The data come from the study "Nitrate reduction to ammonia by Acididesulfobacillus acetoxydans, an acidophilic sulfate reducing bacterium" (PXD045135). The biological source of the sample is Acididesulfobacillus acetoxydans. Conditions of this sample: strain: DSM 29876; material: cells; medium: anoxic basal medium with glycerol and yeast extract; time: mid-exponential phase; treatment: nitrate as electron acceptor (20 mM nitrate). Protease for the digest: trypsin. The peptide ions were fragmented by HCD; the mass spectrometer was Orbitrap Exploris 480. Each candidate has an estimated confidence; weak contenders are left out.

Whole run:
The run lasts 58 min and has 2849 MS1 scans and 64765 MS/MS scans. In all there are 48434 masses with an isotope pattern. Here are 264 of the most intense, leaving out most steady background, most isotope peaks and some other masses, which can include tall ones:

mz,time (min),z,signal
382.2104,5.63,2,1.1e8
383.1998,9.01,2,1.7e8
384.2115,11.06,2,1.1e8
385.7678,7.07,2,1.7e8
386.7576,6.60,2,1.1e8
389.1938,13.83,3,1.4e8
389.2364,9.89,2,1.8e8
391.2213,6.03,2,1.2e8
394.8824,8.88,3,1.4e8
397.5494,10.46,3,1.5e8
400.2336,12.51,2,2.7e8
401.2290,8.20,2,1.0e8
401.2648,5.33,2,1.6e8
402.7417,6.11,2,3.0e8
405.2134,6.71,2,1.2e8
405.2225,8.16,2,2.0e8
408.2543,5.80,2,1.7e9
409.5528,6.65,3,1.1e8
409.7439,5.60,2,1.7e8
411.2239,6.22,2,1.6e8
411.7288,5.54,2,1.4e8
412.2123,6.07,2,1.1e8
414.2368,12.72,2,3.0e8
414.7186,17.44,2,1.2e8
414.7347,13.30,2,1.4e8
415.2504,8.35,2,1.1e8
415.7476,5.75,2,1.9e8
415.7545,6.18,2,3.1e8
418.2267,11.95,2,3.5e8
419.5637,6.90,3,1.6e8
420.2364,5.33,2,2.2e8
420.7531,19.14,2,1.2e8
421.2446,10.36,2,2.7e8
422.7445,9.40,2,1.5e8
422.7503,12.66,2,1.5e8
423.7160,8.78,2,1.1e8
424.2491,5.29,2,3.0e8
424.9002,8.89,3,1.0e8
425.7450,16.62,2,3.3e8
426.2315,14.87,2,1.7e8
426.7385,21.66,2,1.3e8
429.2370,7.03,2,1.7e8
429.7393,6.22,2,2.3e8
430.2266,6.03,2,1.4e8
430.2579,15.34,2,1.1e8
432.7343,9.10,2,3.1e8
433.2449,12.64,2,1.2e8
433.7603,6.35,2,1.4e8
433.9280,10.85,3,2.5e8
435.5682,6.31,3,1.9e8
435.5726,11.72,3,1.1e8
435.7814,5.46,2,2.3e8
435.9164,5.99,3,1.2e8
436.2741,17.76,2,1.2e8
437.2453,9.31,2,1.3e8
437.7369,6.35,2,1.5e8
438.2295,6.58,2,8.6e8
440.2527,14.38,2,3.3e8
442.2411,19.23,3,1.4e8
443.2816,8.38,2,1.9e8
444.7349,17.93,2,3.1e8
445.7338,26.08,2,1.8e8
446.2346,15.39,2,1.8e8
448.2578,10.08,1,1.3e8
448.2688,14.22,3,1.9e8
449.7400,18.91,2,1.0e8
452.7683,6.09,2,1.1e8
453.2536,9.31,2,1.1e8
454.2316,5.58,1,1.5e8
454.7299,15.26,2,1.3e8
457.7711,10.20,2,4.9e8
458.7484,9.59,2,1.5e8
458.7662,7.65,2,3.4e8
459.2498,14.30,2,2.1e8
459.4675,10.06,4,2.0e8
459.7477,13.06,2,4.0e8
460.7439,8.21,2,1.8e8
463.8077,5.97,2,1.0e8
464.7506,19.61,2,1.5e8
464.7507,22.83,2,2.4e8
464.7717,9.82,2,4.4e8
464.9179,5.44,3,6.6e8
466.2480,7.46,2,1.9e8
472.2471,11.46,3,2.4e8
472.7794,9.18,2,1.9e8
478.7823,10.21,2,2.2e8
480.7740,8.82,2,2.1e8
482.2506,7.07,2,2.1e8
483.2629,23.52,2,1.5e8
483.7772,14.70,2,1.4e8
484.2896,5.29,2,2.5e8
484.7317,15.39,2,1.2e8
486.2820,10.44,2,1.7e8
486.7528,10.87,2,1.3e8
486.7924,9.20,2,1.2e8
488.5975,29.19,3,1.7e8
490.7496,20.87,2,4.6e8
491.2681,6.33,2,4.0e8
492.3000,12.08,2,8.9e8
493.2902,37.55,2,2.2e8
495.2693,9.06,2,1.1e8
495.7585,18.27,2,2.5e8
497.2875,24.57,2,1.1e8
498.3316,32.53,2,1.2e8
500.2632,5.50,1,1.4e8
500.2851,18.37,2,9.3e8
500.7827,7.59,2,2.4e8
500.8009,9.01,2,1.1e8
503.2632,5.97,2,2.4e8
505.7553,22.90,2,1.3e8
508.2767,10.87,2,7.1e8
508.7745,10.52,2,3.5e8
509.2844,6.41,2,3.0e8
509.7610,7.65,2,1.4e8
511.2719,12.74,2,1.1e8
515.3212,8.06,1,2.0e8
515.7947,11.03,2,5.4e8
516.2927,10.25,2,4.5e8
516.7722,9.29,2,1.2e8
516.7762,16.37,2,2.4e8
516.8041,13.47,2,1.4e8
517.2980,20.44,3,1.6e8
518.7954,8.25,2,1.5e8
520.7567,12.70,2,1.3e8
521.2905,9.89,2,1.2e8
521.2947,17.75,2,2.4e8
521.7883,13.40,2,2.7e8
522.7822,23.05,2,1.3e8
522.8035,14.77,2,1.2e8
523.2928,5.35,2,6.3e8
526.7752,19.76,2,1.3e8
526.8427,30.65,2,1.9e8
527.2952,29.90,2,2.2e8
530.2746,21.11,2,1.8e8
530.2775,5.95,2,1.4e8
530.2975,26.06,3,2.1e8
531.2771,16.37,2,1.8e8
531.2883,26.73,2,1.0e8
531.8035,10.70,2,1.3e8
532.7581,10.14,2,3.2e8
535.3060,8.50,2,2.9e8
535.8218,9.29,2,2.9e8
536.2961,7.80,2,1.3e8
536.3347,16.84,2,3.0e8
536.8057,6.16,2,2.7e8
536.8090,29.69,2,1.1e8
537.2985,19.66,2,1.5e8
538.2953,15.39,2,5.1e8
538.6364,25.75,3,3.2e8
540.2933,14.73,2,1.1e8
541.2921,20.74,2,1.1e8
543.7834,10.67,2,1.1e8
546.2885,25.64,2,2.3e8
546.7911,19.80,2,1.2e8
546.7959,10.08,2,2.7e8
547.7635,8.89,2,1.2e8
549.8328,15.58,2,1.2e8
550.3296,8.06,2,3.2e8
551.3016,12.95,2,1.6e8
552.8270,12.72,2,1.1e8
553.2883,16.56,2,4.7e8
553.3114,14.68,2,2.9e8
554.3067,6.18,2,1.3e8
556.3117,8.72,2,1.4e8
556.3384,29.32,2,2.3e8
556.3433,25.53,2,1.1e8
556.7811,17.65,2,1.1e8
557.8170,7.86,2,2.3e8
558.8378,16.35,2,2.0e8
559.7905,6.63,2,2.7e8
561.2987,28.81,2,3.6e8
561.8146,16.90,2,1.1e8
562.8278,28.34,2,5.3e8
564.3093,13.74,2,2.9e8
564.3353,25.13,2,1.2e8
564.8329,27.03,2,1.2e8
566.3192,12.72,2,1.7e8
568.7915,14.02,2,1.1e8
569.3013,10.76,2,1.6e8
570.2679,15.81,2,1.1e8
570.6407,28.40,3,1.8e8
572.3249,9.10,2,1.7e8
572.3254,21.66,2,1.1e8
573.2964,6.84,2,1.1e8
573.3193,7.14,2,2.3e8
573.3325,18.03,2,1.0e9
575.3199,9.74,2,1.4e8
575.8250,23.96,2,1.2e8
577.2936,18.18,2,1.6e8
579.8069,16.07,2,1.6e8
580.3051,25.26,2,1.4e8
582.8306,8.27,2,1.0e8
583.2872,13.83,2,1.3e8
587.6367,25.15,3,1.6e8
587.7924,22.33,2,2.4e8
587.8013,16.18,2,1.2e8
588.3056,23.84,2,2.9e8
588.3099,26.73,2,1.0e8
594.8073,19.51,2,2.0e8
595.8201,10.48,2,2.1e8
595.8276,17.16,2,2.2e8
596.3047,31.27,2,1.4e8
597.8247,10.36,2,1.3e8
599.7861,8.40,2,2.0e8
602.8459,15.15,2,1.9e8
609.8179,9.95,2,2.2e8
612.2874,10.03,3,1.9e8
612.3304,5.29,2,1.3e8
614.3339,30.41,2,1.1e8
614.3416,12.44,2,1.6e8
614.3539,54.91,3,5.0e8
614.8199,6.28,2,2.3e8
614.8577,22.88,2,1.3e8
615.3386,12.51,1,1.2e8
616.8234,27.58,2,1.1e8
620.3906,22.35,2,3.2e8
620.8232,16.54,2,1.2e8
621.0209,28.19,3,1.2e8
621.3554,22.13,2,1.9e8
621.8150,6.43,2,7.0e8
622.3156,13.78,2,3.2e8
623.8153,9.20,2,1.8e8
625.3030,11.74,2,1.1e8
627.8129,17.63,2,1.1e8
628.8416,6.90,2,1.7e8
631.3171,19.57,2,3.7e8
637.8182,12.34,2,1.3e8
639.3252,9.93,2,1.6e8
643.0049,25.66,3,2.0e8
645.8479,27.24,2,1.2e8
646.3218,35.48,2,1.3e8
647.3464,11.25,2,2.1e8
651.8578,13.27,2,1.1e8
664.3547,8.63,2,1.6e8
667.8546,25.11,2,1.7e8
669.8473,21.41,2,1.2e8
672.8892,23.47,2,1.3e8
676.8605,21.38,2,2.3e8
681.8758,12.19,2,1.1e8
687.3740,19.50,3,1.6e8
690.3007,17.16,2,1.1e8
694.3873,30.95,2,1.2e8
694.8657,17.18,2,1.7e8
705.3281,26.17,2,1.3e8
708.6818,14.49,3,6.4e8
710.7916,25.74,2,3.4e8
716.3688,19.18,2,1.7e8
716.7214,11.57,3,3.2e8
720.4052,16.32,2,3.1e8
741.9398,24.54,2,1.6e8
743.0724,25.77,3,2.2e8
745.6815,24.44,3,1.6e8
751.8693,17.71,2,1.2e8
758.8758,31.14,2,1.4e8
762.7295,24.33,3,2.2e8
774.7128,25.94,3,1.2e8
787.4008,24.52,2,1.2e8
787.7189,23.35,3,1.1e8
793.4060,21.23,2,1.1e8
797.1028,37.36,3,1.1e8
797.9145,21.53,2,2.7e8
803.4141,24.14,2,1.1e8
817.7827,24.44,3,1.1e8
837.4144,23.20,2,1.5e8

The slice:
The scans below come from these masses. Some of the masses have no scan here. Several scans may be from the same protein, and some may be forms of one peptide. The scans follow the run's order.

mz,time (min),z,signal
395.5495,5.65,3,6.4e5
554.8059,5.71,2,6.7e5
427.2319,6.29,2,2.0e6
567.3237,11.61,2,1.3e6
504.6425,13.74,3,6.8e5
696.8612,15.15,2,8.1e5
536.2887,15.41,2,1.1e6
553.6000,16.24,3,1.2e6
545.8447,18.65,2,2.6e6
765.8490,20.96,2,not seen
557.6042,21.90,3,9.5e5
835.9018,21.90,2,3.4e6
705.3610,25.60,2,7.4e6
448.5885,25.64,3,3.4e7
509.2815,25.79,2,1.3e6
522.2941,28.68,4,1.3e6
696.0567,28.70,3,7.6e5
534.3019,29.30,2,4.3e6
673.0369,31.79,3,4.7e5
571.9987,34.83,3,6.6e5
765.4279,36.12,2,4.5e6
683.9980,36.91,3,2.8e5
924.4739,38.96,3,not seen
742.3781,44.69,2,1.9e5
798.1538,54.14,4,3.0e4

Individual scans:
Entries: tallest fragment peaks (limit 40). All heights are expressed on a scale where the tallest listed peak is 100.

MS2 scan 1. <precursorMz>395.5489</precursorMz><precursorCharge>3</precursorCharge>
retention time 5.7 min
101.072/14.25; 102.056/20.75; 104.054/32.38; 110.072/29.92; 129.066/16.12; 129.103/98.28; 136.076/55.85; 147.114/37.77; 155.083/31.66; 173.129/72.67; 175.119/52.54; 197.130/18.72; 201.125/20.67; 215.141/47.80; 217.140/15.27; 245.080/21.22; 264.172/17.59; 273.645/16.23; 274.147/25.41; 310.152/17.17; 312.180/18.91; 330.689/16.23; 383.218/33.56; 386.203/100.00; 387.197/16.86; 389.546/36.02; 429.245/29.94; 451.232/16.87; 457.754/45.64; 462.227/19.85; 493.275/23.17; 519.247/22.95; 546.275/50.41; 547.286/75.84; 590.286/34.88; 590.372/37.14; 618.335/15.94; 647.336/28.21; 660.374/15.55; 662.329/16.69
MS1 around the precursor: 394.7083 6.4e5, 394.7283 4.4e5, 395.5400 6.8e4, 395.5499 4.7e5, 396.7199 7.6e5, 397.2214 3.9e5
Hits:
1) QAAGPLKDEQK (99%)
From: Beta-lactamase superfamily domain protein (DEACI_0400, A0A8S0VVL8)
Ion assignments: 101.072 (a1), 102.056 (imm E), 129.103 (y1-H2O), 147.114 (y1), 310.152 (b4-H2O), 386.203 (y3-H2O), 389.546 (p-H2O³⁺), 429.245 (y7²⁺), 457.754 (y8²⁺), 493.275 (y9²⁺), 519.247 (y4), 647.336 (y5)

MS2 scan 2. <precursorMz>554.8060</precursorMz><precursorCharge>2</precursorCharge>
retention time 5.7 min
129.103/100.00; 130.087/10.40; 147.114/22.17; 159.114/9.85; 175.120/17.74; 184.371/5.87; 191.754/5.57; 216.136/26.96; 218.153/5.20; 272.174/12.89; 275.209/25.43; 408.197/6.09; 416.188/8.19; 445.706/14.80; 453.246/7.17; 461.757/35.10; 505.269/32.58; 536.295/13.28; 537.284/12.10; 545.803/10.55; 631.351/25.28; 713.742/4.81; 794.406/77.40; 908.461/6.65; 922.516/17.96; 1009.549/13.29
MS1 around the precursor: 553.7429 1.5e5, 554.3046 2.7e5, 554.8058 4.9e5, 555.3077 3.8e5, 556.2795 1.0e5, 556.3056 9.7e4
Hits:
1) VSKYEQAGVK (99%)
From: Endonuclease, Uma2 (Restriction endonuclease fold) (DEACI_0237, A0A8S0WVI2)
Ion assignments: 129.103 (y1-H2O), 130.087 (y1-NH3), 147.114 (y1), 159.114 (a2), 216.136 (int. SK), 453.246 (y8-NH3²⁺), 461.757 (y8²⁺), 505.269 (y9²⁺), 545.803 (p-H2O²⁺), 631.351 (y6), 794.406 (y7), 922.516 (y8), 1009.549 (y9)

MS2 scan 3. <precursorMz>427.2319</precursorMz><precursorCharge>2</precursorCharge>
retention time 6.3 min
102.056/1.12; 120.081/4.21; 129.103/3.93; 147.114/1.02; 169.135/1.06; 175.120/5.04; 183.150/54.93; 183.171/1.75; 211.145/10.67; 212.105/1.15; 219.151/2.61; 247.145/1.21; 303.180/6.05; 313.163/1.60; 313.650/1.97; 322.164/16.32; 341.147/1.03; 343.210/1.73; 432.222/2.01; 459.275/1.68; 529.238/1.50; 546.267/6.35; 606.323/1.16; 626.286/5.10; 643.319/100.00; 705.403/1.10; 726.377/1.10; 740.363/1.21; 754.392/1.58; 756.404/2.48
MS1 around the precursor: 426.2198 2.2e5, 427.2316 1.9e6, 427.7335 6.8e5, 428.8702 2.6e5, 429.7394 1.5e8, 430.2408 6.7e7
Hits:
1) PIPNEQR (99%)
From: Endonuclease, Uma2 (Restriction endonuclease fold) (DEACI_0237, A0A8S0WVI2)
Ion assignments: 102.056 (imm E), 175.120 (y1), 183.150 (a2), 211.145 (b2), 212.105 (int. PN), 303.180 (y2), 313.650 (y5-NH3²⁺), 322.164 (y5²⁺), 341.147 (int. PNE), 432.222 (y3), 529.238 (y4-NH3), 546.267 (y4), 643.319 (y5), 756.404 (y6)

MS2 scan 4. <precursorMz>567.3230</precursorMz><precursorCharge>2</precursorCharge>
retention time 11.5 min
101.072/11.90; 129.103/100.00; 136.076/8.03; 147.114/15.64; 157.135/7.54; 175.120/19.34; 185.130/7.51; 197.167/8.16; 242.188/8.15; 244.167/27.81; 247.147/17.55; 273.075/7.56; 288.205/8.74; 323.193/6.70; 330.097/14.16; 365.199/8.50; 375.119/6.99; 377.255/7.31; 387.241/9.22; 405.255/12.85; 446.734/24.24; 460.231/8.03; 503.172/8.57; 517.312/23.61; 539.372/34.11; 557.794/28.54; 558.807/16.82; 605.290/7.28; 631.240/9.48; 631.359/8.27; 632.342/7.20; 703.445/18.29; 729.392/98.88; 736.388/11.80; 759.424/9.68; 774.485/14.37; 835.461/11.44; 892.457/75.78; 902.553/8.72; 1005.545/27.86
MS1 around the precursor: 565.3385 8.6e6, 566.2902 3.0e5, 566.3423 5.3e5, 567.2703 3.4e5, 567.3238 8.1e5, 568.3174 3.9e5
Hits:
1) KIYPDGVVSR (99%)
From: Cobalt-precorrin 6A reductase (DEACI_2578, A0A8S0XXQ9)
Ion assignments: 136.076 (imm Y), 175.120 (y1), 242.188 (b2), 365.199 (y7²⁺), 377.255 (a3), 387.241 (b3-H2O), 405.255 (b3), 446.734 (y8²⁺), 517.312 (y5), 558.807 (p-NH3²⁺), 632.342 (y6), 729.392 (y7), 892.457 (y8), 1005.545 (y9)

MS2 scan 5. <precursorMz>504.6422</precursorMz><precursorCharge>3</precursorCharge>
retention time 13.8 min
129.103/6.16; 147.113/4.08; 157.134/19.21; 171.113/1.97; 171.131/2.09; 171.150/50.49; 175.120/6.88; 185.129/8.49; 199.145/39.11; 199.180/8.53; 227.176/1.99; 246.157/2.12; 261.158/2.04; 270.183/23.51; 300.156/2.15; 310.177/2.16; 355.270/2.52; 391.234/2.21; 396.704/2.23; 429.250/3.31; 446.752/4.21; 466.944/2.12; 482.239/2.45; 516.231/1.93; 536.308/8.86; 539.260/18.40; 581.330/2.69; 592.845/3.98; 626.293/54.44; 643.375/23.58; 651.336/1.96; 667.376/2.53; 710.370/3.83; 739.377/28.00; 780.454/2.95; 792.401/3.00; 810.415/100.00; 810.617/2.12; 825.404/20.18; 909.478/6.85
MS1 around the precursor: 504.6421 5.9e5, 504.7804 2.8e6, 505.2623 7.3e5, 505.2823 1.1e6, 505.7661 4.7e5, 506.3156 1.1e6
Hits:
1) LITLGKQGDLAARR (90%)
From: Large ribosomal subunit protein bL17 (rplQ, A0A8S0W6V1)
Ion assignments: 175.120 (y1), 199.180 (a2), 227.176 (b2), 429.250 (y12³⁺), 466.944 (y13³⁺), 536.308 (y10²⁺), 592.845 (y11²⁺), 643.375 (y12²⁺)
Probable co-eluting peptide: VVALSGGYSR/2 at m/z 504.78, with 199.145 (b2), 270.183 (b3), 482.239 (y4), 539.260 (y5), 626.293 (y6), 739.377 (y7), 810.415 (y8), 909.478 (y9)

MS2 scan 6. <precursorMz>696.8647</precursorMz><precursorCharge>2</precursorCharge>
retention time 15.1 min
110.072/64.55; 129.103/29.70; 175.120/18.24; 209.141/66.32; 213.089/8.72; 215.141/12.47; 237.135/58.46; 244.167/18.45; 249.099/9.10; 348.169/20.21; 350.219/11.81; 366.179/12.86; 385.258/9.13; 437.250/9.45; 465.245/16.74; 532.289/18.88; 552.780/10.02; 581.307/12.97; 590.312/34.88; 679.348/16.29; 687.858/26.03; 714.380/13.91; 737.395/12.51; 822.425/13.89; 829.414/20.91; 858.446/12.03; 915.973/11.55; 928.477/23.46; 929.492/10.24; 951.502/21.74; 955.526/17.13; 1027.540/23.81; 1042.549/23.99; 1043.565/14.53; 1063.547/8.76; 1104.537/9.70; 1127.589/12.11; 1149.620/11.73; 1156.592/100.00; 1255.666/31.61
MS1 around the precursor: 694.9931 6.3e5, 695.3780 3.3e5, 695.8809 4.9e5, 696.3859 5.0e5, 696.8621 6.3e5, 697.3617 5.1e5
Hits:
1) HVEVVDEAEPLR (99%)
From: Phosphate acetyltransferase (DEACI_0618, A0A8S0WEB2)
Ion assignments: 110.072 (imm H), 175.120 (y1), 209.141 (a2), 237.135 (b2), 348.169 (b3-H2O), 366.179 (b3), 385.258 (y3), 437.250 (a4), 465.245 (b4), 679.348 (b6), 687.858 (p-H2O²⁺), 714.380 (y6), 829.414 (y7), 928.477 (y8), 1027.540 (y9), 1156.592 (y10), 1255.666 (y11)

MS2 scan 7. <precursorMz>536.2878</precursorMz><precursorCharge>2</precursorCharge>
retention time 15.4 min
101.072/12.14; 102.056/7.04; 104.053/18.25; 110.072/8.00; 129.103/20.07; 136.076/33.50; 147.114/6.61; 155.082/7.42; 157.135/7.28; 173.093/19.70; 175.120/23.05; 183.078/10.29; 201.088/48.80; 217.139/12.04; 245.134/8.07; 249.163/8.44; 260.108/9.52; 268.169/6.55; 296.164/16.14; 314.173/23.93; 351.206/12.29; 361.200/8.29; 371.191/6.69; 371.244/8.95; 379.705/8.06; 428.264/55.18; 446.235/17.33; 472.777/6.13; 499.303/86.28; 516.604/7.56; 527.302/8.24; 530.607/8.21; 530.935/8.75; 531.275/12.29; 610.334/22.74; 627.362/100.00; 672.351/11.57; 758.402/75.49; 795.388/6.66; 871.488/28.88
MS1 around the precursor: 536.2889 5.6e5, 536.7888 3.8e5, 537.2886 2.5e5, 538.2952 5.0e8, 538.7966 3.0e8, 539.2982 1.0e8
Hits:
1) EALMQAGPVR (99%)
From: Acriflavin resistance protein (DEACI_0233, A0A8S0XUN3)
Ion assignments: 101.072 (imm Q), 102.056 (a1), 104.053 (imm M), 155.082 (int. GP), 173.093 (a2), 175.120 (y1), 183.078 (b2-H2O), 201.088 (b2), 217.139 (int. LM-CO), 245.134 (int. LM), 260.108 (int. MQ), 296.164 (b3-H2O), 314.173 (b3), 371.191 (y7-NH3²⁺), 371.244 (y3), 379.705 (y7²⁺), 428.264 (y4), 499.303 (y5), 610.334 (y6-NH3), 627.362 (y6), 758.402 (y7), 871.488 (y8)

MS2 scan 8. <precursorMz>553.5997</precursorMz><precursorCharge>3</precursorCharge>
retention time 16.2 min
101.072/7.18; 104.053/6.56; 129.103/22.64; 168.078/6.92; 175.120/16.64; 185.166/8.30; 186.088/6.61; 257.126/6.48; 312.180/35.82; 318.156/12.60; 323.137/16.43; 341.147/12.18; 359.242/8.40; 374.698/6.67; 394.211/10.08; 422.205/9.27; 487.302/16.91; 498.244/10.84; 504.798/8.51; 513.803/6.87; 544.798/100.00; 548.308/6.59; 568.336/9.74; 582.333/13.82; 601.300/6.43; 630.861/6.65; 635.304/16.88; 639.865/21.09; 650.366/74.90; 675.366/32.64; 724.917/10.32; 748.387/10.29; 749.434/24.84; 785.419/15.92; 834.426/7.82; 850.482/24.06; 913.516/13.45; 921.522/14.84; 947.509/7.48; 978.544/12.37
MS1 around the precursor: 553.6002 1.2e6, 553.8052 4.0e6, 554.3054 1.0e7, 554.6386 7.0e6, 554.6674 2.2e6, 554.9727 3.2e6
Hits:
1) QAMAYM[Oxidation]LDEDTVKK (30%)
2) QAM[Oxidation]AYMLDEDTVKK (25%)
Same sequence; the site is what is uncertain.
From: Large ribosomal subunit protein bL17 (rplQ, A0A8S0W6V1), if the peptide is right
Ion assignments, assuming the first: 101.072 (a1), 104.053 (imm M), 129.103 (y1-H2O), 834.426 (y7), 947.509 (y8)
Probable co-eluting peptide: SLREDALKLHADHR/3 at m/z 554.30, with 175.120 (y1), 312.180 (y2), 498.244 (y4), 635.304 (y5), 748.387 (y6), 785.419 (b7), 913.516 (b8)

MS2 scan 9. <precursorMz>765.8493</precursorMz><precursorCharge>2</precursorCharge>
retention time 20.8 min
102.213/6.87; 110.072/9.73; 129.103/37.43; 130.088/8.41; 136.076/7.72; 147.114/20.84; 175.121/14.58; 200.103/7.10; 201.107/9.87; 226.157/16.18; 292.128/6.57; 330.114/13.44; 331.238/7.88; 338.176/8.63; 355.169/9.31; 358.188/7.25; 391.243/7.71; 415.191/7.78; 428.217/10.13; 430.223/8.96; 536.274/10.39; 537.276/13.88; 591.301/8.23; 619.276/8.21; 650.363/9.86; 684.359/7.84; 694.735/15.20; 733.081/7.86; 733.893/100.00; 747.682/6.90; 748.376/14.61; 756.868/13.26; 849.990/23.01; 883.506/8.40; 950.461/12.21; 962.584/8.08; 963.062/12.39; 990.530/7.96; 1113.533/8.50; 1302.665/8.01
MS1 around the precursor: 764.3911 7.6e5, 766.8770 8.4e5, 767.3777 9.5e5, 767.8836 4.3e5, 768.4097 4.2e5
Hits:
1) QAM[Oxidation]AYMLDEDTVK (90%)
From: Large ribosomal subunit protein bL17 (rplQ, A0A8S0W6V1)
Ion assignments: 129.103 (y1-H2O), 130.088 (y1-NH3), 136.076 (imm Y), 147.114 (y1), 200.103 (b2), 330.114 (b3-NH3), 591.301 (y5), 950.461 (y8), 1113.533 (y9)

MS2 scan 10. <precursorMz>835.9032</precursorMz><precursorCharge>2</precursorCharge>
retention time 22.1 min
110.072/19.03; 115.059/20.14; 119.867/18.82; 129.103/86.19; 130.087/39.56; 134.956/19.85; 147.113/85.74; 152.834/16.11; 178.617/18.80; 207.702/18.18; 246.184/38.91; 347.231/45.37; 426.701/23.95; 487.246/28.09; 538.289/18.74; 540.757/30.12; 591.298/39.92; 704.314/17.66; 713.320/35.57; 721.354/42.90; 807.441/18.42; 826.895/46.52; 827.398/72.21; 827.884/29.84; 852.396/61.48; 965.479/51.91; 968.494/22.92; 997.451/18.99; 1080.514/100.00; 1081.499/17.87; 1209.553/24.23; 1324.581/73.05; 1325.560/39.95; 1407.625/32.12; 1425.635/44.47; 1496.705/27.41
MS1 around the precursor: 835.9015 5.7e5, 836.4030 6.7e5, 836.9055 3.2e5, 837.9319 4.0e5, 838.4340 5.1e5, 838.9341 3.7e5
Hits:
1) RQAMAYMLDEDTVK (99%)
From: Large ribosomal subunit protein bL17 (rplQ, A0A8S0W6V1)
Ion assignments: 129.103 (y1-H2O), 130.087 (y1-NH3), 147.113 (y1), 246.184 (y2), 347.231 (y3), 426.701 (b7²⁺), 487.246 (b4), 540.757 (b9²⁺), 591.298 (y5), 713.320 (b12²⁺), 721.354 (b6), 826.895 (p-H2O²⁺), 827.398 (p-NH3²⁺), 852.396 (b7), 965.479 (b8), 1080.514 (b9), 1209.553 (b10), 1324.581 (b11), 1407.625 (b12-H2O), 1425.635 (b12), 1496.705 (y13-H2O)

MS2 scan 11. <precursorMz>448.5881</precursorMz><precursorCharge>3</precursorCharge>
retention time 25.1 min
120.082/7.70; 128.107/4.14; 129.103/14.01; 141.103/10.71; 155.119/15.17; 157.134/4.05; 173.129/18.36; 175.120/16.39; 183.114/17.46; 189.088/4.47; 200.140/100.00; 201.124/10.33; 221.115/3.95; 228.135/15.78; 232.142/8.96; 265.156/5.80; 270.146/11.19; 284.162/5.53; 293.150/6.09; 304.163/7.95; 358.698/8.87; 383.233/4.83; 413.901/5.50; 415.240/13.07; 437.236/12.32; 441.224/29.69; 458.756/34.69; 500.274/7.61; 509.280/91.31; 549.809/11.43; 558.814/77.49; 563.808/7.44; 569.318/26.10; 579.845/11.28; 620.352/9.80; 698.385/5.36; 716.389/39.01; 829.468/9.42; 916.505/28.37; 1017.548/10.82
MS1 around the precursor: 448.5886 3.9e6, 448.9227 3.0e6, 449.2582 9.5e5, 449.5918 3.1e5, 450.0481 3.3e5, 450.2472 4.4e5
Hits:
1) NIVTSLFKHER (99%)
From: Large ribosomal subunit protein bL17 (rplQ, A0A8S0W6V1)
Ion assignments: 120.082 (imm F), 173.129 (int. VT-CO), 175.120 (y1), 183.114 (int. VT-H2O), 189.088 (int. TS), 200.140 (a2), 201.124 (int. VT), 221.115 (y3²⁺), 228.135 (b2), 304.163 (y2), 358.698 (y5²⁺), 415.240 (y6²⁺), 441.224 (y3), 458.756 (y7²⁺), 500.274 (y8-H2O²⁺), 509.280 (y8²⁺), 549.809 (y9-H2O²⁺), 558.814 (y9²⁺), 569.318 (y4), 716.389 (y5), 829.468 (y6), 916.505 (y7), 1017.548 (y8)

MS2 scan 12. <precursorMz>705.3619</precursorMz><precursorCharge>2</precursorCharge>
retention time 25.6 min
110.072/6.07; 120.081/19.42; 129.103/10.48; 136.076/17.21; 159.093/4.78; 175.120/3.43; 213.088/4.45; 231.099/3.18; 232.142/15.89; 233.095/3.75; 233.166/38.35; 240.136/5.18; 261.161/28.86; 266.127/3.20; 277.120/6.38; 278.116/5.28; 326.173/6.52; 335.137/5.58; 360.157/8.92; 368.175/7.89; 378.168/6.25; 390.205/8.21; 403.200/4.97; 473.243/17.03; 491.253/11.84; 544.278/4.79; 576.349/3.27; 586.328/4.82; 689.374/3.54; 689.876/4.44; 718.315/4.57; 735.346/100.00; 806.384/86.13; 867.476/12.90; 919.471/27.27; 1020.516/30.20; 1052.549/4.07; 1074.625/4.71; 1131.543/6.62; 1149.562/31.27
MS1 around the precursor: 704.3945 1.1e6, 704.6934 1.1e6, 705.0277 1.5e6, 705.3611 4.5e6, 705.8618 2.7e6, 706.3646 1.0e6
Hits:
1) LFETIAPQYDGR (99%)
From: Large ribosomal subunit protein bL17 (rplQ, A0A8S0W6V1)
Ion assignments: 120.081 (imm F), 136.076 (imm Y), 175.120 (y1), 213.088 (int. ET-H2O), 231.099 (int. ET), 232.142 (y2), 233.166 (a2), 261.161 (b2), 277.120 (int. FE), 360.157 (int. FET-H2O), 368.175 (y6²⁺), 378.168 (int. FET), 390.205 (b3), 473.243 (b4-H2O), 491.253 (b4), 586.328 (b5-H2O), 718.315 (y6-NH3), 735.346 (y6), 806.384 (y7), 919.471 (y8), 1020.516 (y9), 1131.543 (y10-H2O), 1149.562 (y10)

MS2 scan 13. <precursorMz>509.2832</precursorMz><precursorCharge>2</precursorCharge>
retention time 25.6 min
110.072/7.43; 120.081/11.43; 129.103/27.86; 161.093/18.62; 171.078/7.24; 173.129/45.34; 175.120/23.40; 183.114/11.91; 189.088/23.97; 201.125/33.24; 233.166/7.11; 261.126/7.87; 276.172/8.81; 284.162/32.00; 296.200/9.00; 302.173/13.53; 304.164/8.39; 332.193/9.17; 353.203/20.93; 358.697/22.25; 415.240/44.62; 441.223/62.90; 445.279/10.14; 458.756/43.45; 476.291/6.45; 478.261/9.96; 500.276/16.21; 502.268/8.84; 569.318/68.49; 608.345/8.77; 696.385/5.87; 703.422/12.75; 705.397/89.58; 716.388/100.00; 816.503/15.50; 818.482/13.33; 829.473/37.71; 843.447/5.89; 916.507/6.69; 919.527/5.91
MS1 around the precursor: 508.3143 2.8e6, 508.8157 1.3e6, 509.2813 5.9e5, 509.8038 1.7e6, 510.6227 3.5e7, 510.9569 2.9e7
Compared with scan 11, the neutral mass is about 326.19 Da lighter. Shared peaks include that scan's y3, y4, y5, y5²⁺, y6, y6²⁺, y7 and y7²⁺.
Hits:
1) TSLFKHER (99%)
From: Large ribosomal subunit protein bL17 (rplQ, A0A8S0W6V1)
Ion assignments: 110.072 (imm H), 120.081 (imm F), 161.093 (a2), 171.078 (b2-H2O), 173.129 (int. SL-CO), 175.120 (y1), 183.114 (int. SL-H2O), 189.088 (b2), 201.125 (int. SL), 276.172 (int. FK), 284.162 (b3-H2O), 302.173 (b3), 304.164 (y2), 358.697 (y5²⁺), 415.240 (y6²⁺), 441.223 (y3), 458.756 (y7²⁺), 476.291 (int. SLFK), 500.276 (p-H2O²⁺), 569.318 (y4), 696.385 (b6-H2O), 716.388 (y5), 829.473 (y6), 843.447 (b7), 916.507 (y7)

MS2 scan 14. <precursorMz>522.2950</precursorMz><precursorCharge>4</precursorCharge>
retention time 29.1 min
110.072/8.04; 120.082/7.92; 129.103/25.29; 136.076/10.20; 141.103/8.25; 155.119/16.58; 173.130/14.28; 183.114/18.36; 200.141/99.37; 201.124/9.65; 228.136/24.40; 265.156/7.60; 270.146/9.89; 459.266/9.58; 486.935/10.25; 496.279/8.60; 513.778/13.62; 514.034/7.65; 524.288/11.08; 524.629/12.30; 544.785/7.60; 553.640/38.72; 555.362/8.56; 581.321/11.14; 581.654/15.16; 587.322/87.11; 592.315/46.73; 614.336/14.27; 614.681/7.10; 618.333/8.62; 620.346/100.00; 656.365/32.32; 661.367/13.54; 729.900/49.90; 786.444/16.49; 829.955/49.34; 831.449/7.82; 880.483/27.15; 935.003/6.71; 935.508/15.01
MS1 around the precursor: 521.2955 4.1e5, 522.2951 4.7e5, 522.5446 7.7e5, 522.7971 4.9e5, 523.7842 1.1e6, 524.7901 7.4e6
Compared with scan 11, this peptide measures about 742.41 Da heavier. Recurring here: that scan's b2. Moved by the same mass, divided by the ion's charge: scan 11's y3²⁺ to 592.315 (y10²⁺ here), y5²⁺ to 729.900 (y12²⁺ here), y6²⁺ to 786.444 (y13²⁺ here), y7²⁺ to 829.955 (y14²⁺ here), y8²⁺ to 880.483 (y15²⁺ here).
Hits:
1) NIVTSLFKHERIETTAAR (99%)
From: Large ribosomal subunit protein bL17 (rplQ, A0A8S0W6V1)
Ion assignments: 110.072 (imm H), 120.082 (imm F), 173.130 (int. VT-CO), 183.114 (int. VT-H2O), 200.141 (a2), 201.124 (int. VT), 228.136 (b2), 459.266 (y8²⁺), 486.935 (y12³⁺), 524.629 (y13³⁺), 553.640 (y14³⁺), 587.322 (y15³⁺), 592.315 (y10²⁺), 614.336 (b16³⁺), 620.346 (y16³⁺), 656.365 (y11²⁺), 729.900 (y12²⁺), 786.444 (y13²⁺), 829.955 (y14²⁺), 880.483 (y15²⁺)

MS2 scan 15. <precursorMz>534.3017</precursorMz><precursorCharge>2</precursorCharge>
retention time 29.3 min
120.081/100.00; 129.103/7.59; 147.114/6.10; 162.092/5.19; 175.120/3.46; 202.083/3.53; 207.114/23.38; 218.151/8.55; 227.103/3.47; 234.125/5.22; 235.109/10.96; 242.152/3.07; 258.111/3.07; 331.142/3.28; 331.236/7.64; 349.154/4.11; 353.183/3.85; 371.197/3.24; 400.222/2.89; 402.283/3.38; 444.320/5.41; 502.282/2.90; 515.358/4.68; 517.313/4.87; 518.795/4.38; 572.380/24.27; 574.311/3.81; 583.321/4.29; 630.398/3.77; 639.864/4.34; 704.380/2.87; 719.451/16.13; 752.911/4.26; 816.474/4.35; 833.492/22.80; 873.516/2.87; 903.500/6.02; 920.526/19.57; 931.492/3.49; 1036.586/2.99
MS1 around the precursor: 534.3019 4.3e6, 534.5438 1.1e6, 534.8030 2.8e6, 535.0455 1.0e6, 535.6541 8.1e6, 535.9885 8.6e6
Hits:
1) FSNFGALLAK (99%)
From: Phosphate acetyltransferase (DEACI_0618, A0A8S0WEB2)
Ion assignments: 120.081 (imm F), 129.103 (y1-H2O), 147.114 (y1), 202.083 (int. SN), 207.114 (a2), 218.151 (y2), 235.109 (b2), 242.152 (int. GAL), 331.142 (b3-H2O), 331.236 (y3), 349.154 (b3), 444.320 (y4), 515.358 (y5), 572.380 (y6), 719.451 (y7), 816.474 (y8-NH3), 833.492 (y8), 903.500 (y9-NH3), 920.526 (y9)
Probable co-eluting peptide: EQIIFPEIEYDKIDKVR/4 at m/z 534.54, with 175.120 (y1), 258.111 (b2), 371.197 (b3), 402.283 (y3), 517.313 (y4), 630.398 (y5), 873.516 (y7), 1036.586 (y8)

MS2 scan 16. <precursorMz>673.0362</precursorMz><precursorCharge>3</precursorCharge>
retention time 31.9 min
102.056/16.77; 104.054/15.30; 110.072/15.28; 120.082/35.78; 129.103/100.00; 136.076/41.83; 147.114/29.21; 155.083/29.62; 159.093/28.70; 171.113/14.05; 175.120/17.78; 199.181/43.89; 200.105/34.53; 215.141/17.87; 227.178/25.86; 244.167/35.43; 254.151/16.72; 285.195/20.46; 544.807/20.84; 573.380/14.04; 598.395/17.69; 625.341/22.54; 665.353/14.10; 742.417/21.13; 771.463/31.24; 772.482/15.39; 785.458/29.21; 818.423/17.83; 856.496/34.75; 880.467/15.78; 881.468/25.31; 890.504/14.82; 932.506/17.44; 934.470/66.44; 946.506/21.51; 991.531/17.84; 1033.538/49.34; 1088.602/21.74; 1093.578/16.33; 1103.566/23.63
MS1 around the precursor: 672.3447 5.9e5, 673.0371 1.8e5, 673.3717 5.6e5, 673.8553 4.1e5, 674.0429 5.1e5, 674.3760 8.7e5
Hits:
1) LLFVTDGGMNIAPDLGQKK (90%)
From: Phosphate acetyltransferase (DEACI_0618, A0A8S0WEB2)
Ion assignments: 104.054 (imm M), 120.082 (imm F), 129.103 (y1-H2O), 147.114 (y1), 199.181 (a2), 227.178 (b2), 573.380 (y5), 785.458 (y7), 856.496 (y8), 934.470 (b9)

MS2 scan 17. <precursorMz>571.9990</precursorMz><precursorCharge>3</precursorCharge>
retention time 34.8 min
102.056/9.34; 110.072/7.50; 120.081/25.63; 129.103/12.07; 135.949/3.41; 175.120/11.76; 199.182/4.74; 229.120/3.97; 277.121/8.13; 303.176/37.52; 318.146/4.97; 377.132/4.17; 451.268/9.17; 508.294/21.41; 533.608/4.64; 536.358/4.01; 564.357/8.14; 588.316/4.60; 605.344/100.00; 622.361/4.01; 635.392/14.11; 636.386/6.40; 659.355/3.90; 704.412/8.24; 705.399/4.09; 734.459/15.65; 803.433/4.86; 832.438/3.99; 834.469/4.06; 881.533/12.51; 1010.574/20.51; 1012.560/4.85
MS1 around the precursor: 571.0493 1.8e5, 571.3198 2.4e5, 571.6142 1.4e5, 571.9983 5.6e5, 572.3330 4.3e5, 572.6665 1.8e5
Hits:
1) LLSHLAVFEVPGYLR (99%)
From: Phosphate acetyltransferase (DEACI_0618, A0A8S0WEB2)
Ion assignments: 102.056 (imm E), 110.072 (imm H), 120.081 (imm F), 175.120 (y1), 199.182 (a2), 229.120 (int. EV), 277.121 (int. FE), 303.176 (y5²⁺), 318.146 (int. PGY), 451.268 (b4), 508.294 (y4), 536.358 (a5), 564.357 (b5), 588.316 (y5-NH3), 605.344 (y5), 635.392 (b6), 704.412 (y6), 734.459 (b7), 881.533 (b8), 1010.574 (b9)

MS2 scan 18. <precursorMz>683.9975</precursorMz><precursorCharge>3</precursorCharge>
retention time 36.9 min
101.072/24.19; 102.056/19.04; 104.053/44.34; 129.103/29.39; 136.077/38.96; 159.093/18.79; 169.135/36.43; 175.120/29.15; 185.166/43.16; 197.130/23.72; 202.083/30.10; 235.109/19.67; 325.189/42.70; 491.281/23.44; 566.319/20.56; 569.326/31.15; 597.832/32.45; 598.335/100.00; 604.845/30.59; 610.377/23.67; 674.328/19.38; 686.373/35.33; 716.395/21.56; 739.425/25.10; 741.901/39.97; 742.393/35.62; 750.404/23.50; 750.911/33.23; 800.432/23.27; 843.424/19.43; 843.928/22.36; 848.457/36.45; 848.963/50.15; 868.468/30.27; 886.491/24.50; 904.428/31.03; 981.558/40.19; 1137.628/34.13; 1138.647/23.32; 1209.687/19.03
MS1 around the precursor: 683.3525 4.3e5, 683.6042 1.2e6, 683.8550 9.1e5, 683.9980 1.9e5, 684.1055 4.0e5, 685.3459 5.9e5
Hits:
1) SNYFEDLAHSVIAGQQDR (90%)
From: Dimethylamine corrinoid protein (DEACI_1267, A0A8S0WMJ6)
Ion assignments: 101.072 (imm Q), 102.056 (imm E), 136.077 (imm Y), 175.120 (y1), 202.083 (b2), 674.328 (y6), 843.424 (y15²⁺), 843.928 (y15²⁺ isotope), 868.468 (y8-H2O), 886.491 (y8)

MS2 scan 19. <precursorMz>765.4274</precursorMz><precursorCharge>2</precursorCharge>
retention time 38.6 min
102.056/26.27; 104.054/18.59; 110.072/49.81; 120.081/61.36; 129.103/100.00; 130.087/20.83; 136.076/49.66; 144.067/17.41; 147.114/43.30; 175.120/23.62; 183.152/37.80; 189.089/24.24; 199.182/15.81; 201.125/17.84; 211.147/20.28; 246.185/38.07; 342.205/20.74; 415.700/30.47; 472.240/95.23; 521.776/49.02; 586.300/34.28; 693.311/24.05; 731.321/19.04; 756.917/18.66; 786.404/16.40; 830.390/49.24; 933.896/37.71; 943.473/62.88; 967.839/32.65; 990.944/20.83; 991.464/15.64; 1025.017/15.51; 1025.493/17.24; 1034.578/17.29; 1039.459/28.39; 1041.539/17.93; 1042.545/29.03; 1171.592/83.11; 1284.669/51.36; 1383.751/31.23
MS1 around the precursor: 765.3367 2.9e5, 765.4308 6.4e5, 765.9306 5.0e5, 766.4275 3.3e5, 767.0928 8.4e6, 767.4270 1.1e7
Hits:
1) RGDAAEMVLVELVK (99%)
From: Large ribosomal subunit protein bL17 (rplQ, A0A8S0W6V1)
Ion assignments: 102.056 (imm E), 104.054 (imm M), 129.103 (y1-H2O), 130.087 (y1-NH3), 147.114 (y1), 246.185 (y2), 342.205 (int. LVE), 415.700 (b8²⁺), 472.240 (b9²⁺), 521.776 (b10²⁺), 586.300 (b11²⁺), 731.321 (b7), 756.917 (p-NH3²⁺), 830.390 (b8), 943.473 (b9), 1042.545 (b10), 1171.592 (b11), 1284.669 (b12), 1383.751 (b13)

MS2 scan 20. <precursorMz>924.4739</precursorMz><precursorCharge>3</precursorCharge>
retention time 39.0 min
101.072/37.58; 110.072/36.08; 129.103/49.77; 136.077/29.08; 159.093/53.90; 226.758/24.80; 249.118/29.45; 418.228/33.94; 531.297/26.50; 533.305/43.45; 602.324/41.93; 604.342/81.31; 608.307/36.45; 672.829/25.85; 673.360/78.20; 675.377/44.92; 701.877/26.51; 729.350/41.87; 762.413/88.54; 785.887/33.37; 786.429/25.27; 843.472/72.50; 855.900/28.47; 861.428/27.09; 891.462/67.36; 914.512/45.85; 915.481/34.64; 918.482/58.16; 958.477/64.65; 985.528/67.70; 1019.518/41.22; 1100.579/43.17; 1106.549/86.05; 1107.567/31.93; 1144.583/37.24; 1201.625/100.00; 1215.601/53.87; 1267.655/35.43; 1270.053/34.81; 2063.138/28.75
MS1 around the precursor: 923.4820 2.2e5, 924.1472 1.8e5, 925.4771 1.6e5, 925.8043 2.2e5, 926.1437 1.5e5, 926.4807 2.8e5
Hits:
1) EGRPQGGIYWAQNLTDAAGLAAGLGER (90%)
From: Cobalt-precorrin 6A reductase (DEACI_2578, A0A8S0XXQ9)
Ion assignments: 101.072 (imm Q), 136.077 (imm Y), 159.093 (imm W), 531.297 (y5), 602.324 (y6), 608.307 (b11²⁺), 673.360 (y7), 729.350 (b13²⁺), 785.887 (b14²⁺), 843.472 (y9), 914.512 (y10), 918.482 (p-H2O³⁺), 958.477 (b9), 985.528 (y11), 1100.579 (y12), 1201.625 (y13), 1215.601 (b11)

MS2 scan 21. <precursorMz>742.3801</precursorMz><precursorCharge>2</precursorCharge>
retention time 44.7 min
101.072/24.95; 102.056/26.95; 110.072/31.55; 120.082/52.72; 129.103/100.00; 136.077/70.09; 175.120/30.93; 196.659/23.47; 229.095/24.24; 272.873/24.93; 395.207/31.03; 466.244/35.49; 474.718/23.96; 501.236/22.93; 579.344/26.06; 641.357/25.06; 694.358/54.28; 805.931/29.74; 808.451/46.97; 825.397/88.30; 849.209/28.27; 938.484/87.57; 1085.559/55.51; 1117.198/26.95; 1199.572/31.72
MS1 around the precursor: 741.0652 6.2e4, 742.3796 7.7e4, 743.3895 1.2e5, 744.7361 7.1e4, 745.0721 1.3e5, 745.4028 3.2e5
Hits:
1) GINNFLMDLAYGR (99%)
From: Uroporphyrinogen decarboxylase (DEACI_1346, A0A8S0W2U6)
Ion assignments: 120.082 (imm F), 136.077 (imm Y), 175.120 (y1), 229.095 (int. NN), 395.207 (y3), 466.244 (y4), 694.358 (y6), 825.397 (y7), 938.484 (y8), 1085.559 (y9)

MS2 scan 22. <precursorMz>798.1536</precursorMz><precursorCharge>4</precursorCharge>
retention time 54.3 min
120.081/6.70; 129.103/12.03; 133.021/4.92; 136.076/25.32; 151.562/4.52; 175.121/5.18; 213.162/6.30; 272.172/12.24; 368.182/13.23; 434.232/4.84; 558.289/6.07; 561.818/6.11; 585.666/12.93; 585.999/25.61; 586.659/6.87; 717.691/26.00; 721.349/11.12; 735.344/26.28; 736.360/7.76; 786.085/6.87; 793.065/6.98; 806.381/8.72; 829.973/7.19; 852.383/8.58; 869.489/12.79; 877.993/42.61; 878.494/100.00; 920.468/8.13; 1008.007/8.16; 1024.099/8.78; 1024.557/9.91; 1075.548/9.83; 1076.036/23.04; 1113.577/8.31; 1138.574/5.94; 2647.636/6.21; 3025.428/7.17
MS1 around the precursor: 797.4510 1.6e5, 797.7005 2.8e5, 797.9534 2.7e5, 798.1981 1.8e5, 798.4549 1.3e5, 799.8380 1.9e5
Against scan 12, this peptide measures about 1779.88 Da heavier. Shared peaks include scan 12's y1, y6, y6²⁺ and y7.
Hits:
1) RQAMAYMLDEDTVKKLFETIAPQYDGR (60%)
From: Large ribosomal subunit protein bL17 (rplQ, A0A8S0W6V1), if the peptide is right
Ion assignments: 120.081 (imm F), 136.076 (imm Y), 175.121 (y1), 368.182 (y6²⁺), 558.289 (b5), 721.349 (b6), 735.344 (y6), 806.381 (y7), 852.383 (b7)

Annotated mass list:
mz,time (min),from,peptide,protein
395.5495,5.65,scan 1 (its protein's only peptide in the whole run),QAAGPLKDEQK,Beta-lactamase superfamily domain protein (A0A8S0VVL8) (rests on one peptide)
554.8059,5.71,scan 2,VSKYEQAGVK,"Endonuclease, Uma2 (Restriction endonuclease fold) (A0A8S0WVI2)"
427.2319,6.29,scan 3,PIPNEQR,"Endonuclease, Uma2 (Restriction endonuclease fold) (A0A8S0WVI2)"
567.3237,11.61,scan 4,KIYPDGVVSR,Cobalt-precorrin 6A reductase (A0A8S0XXQ9)
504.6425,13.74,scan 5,LITLGKQGDLAARR,rplQ
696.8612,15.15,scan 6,HVEVVDEAEPLR,Phosphate acetyltransferase (A0A8S0WEB2)
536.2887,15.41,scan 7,EALMQAGPVR,Acriflavin resistance protein (A0A8S0XUN3)
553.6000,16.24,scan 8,QAMAYM[Oxidation]LDEDTVKK (only a guess),"rplQ, if the peptide is right"
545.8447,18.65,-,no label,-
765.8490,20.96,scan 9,QAM[Oxidation]AYMLDEDTVK,rplQ
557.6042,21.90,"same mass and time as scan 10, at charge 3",RQAMAYMLDEDTVK,rplQ
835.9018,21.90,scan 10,RQAMAYMLDEDTVK,rplQ
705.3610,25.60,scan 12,LFETIAPQYDGR,rplQ
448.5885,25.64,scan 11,NIVTSLFKHER,rplQ
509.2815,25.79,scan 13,TSLFKHER,rplQ
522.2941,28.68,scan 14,NIVTSLFKHERIETTAAR,rplQ
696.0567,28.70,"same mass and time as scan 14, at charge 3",NIVTSLFKHERIETTAAR,rplQ
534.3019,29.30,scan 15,FSNFGALLAK,Phosphate acetyltransferase (A0A8S0WEB2)
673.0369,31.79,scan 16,LLFVTDGGMNIAPDLGQKK,Phosphate acetyltransferase (A0A8S0WEB2)
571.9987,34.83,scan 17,LLSHLAVFEVPGYLR,Phosphate acetyltransferase (A0A8S0WEB2)
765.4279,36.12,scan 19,RGDAAEMVLVELVK,rplQ
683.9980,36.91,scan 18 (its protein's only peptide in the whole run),SNYFEDLAHSVIAGQQDR,Dimethylamine corrinoid protein (A0A8S0WMJ6) (rests on one peptide)
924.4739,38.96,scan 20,EGRPQGGIYWAQNLTDAAGLAAGLGER,Cobalt-precorrin 6A reductase (A0A8S0XXQ9)
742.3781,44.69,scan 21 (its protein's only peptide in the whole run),GINNFLMDLAYGR,Uroporphyrinogen decarboxylase (A0A8S0W2U6) (rests on one peptide)
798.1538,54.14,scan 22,RQAMAYMLDEDTVKKLFETIAPQYDGR (uncertain),"rplQ, if the peptide is right"

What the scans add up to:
- Scans 2 and 3: 2 peptides of Endonuclease, Uma2 (Restriction endonuclease fold) (DEACI_0237, A0A8S0WVI2). These scans cover residues 2-8 and 130-139 of its 196 residues.
- Scans 4 and 20: 2 peptides of Cobalt-precorrin 6A reductase (DEACI_2578, A0A8S0XXQ9). These scans cover residues 122-131 and 177-203 of its 333 residues.
- Scans 5, 9, 10, 11, 12, 13, 14 and 19: 8 peptides of Large ribosomal subunit protein bL17 (rplQ, A0A8S0W6V1). These scans cover residues 19-36, 47-73, 75-86 and 100-113 of its 113 residues. Scans 8 and 22 may belong here too.
- Scans 6, 15, 16 and 17: 4 peptides of Phosphate acetyltransferase (DEACI_0618, A0A8S0WEB2). These scans cover residues 3-12, 68-79 and 122-155 of its 309 residues.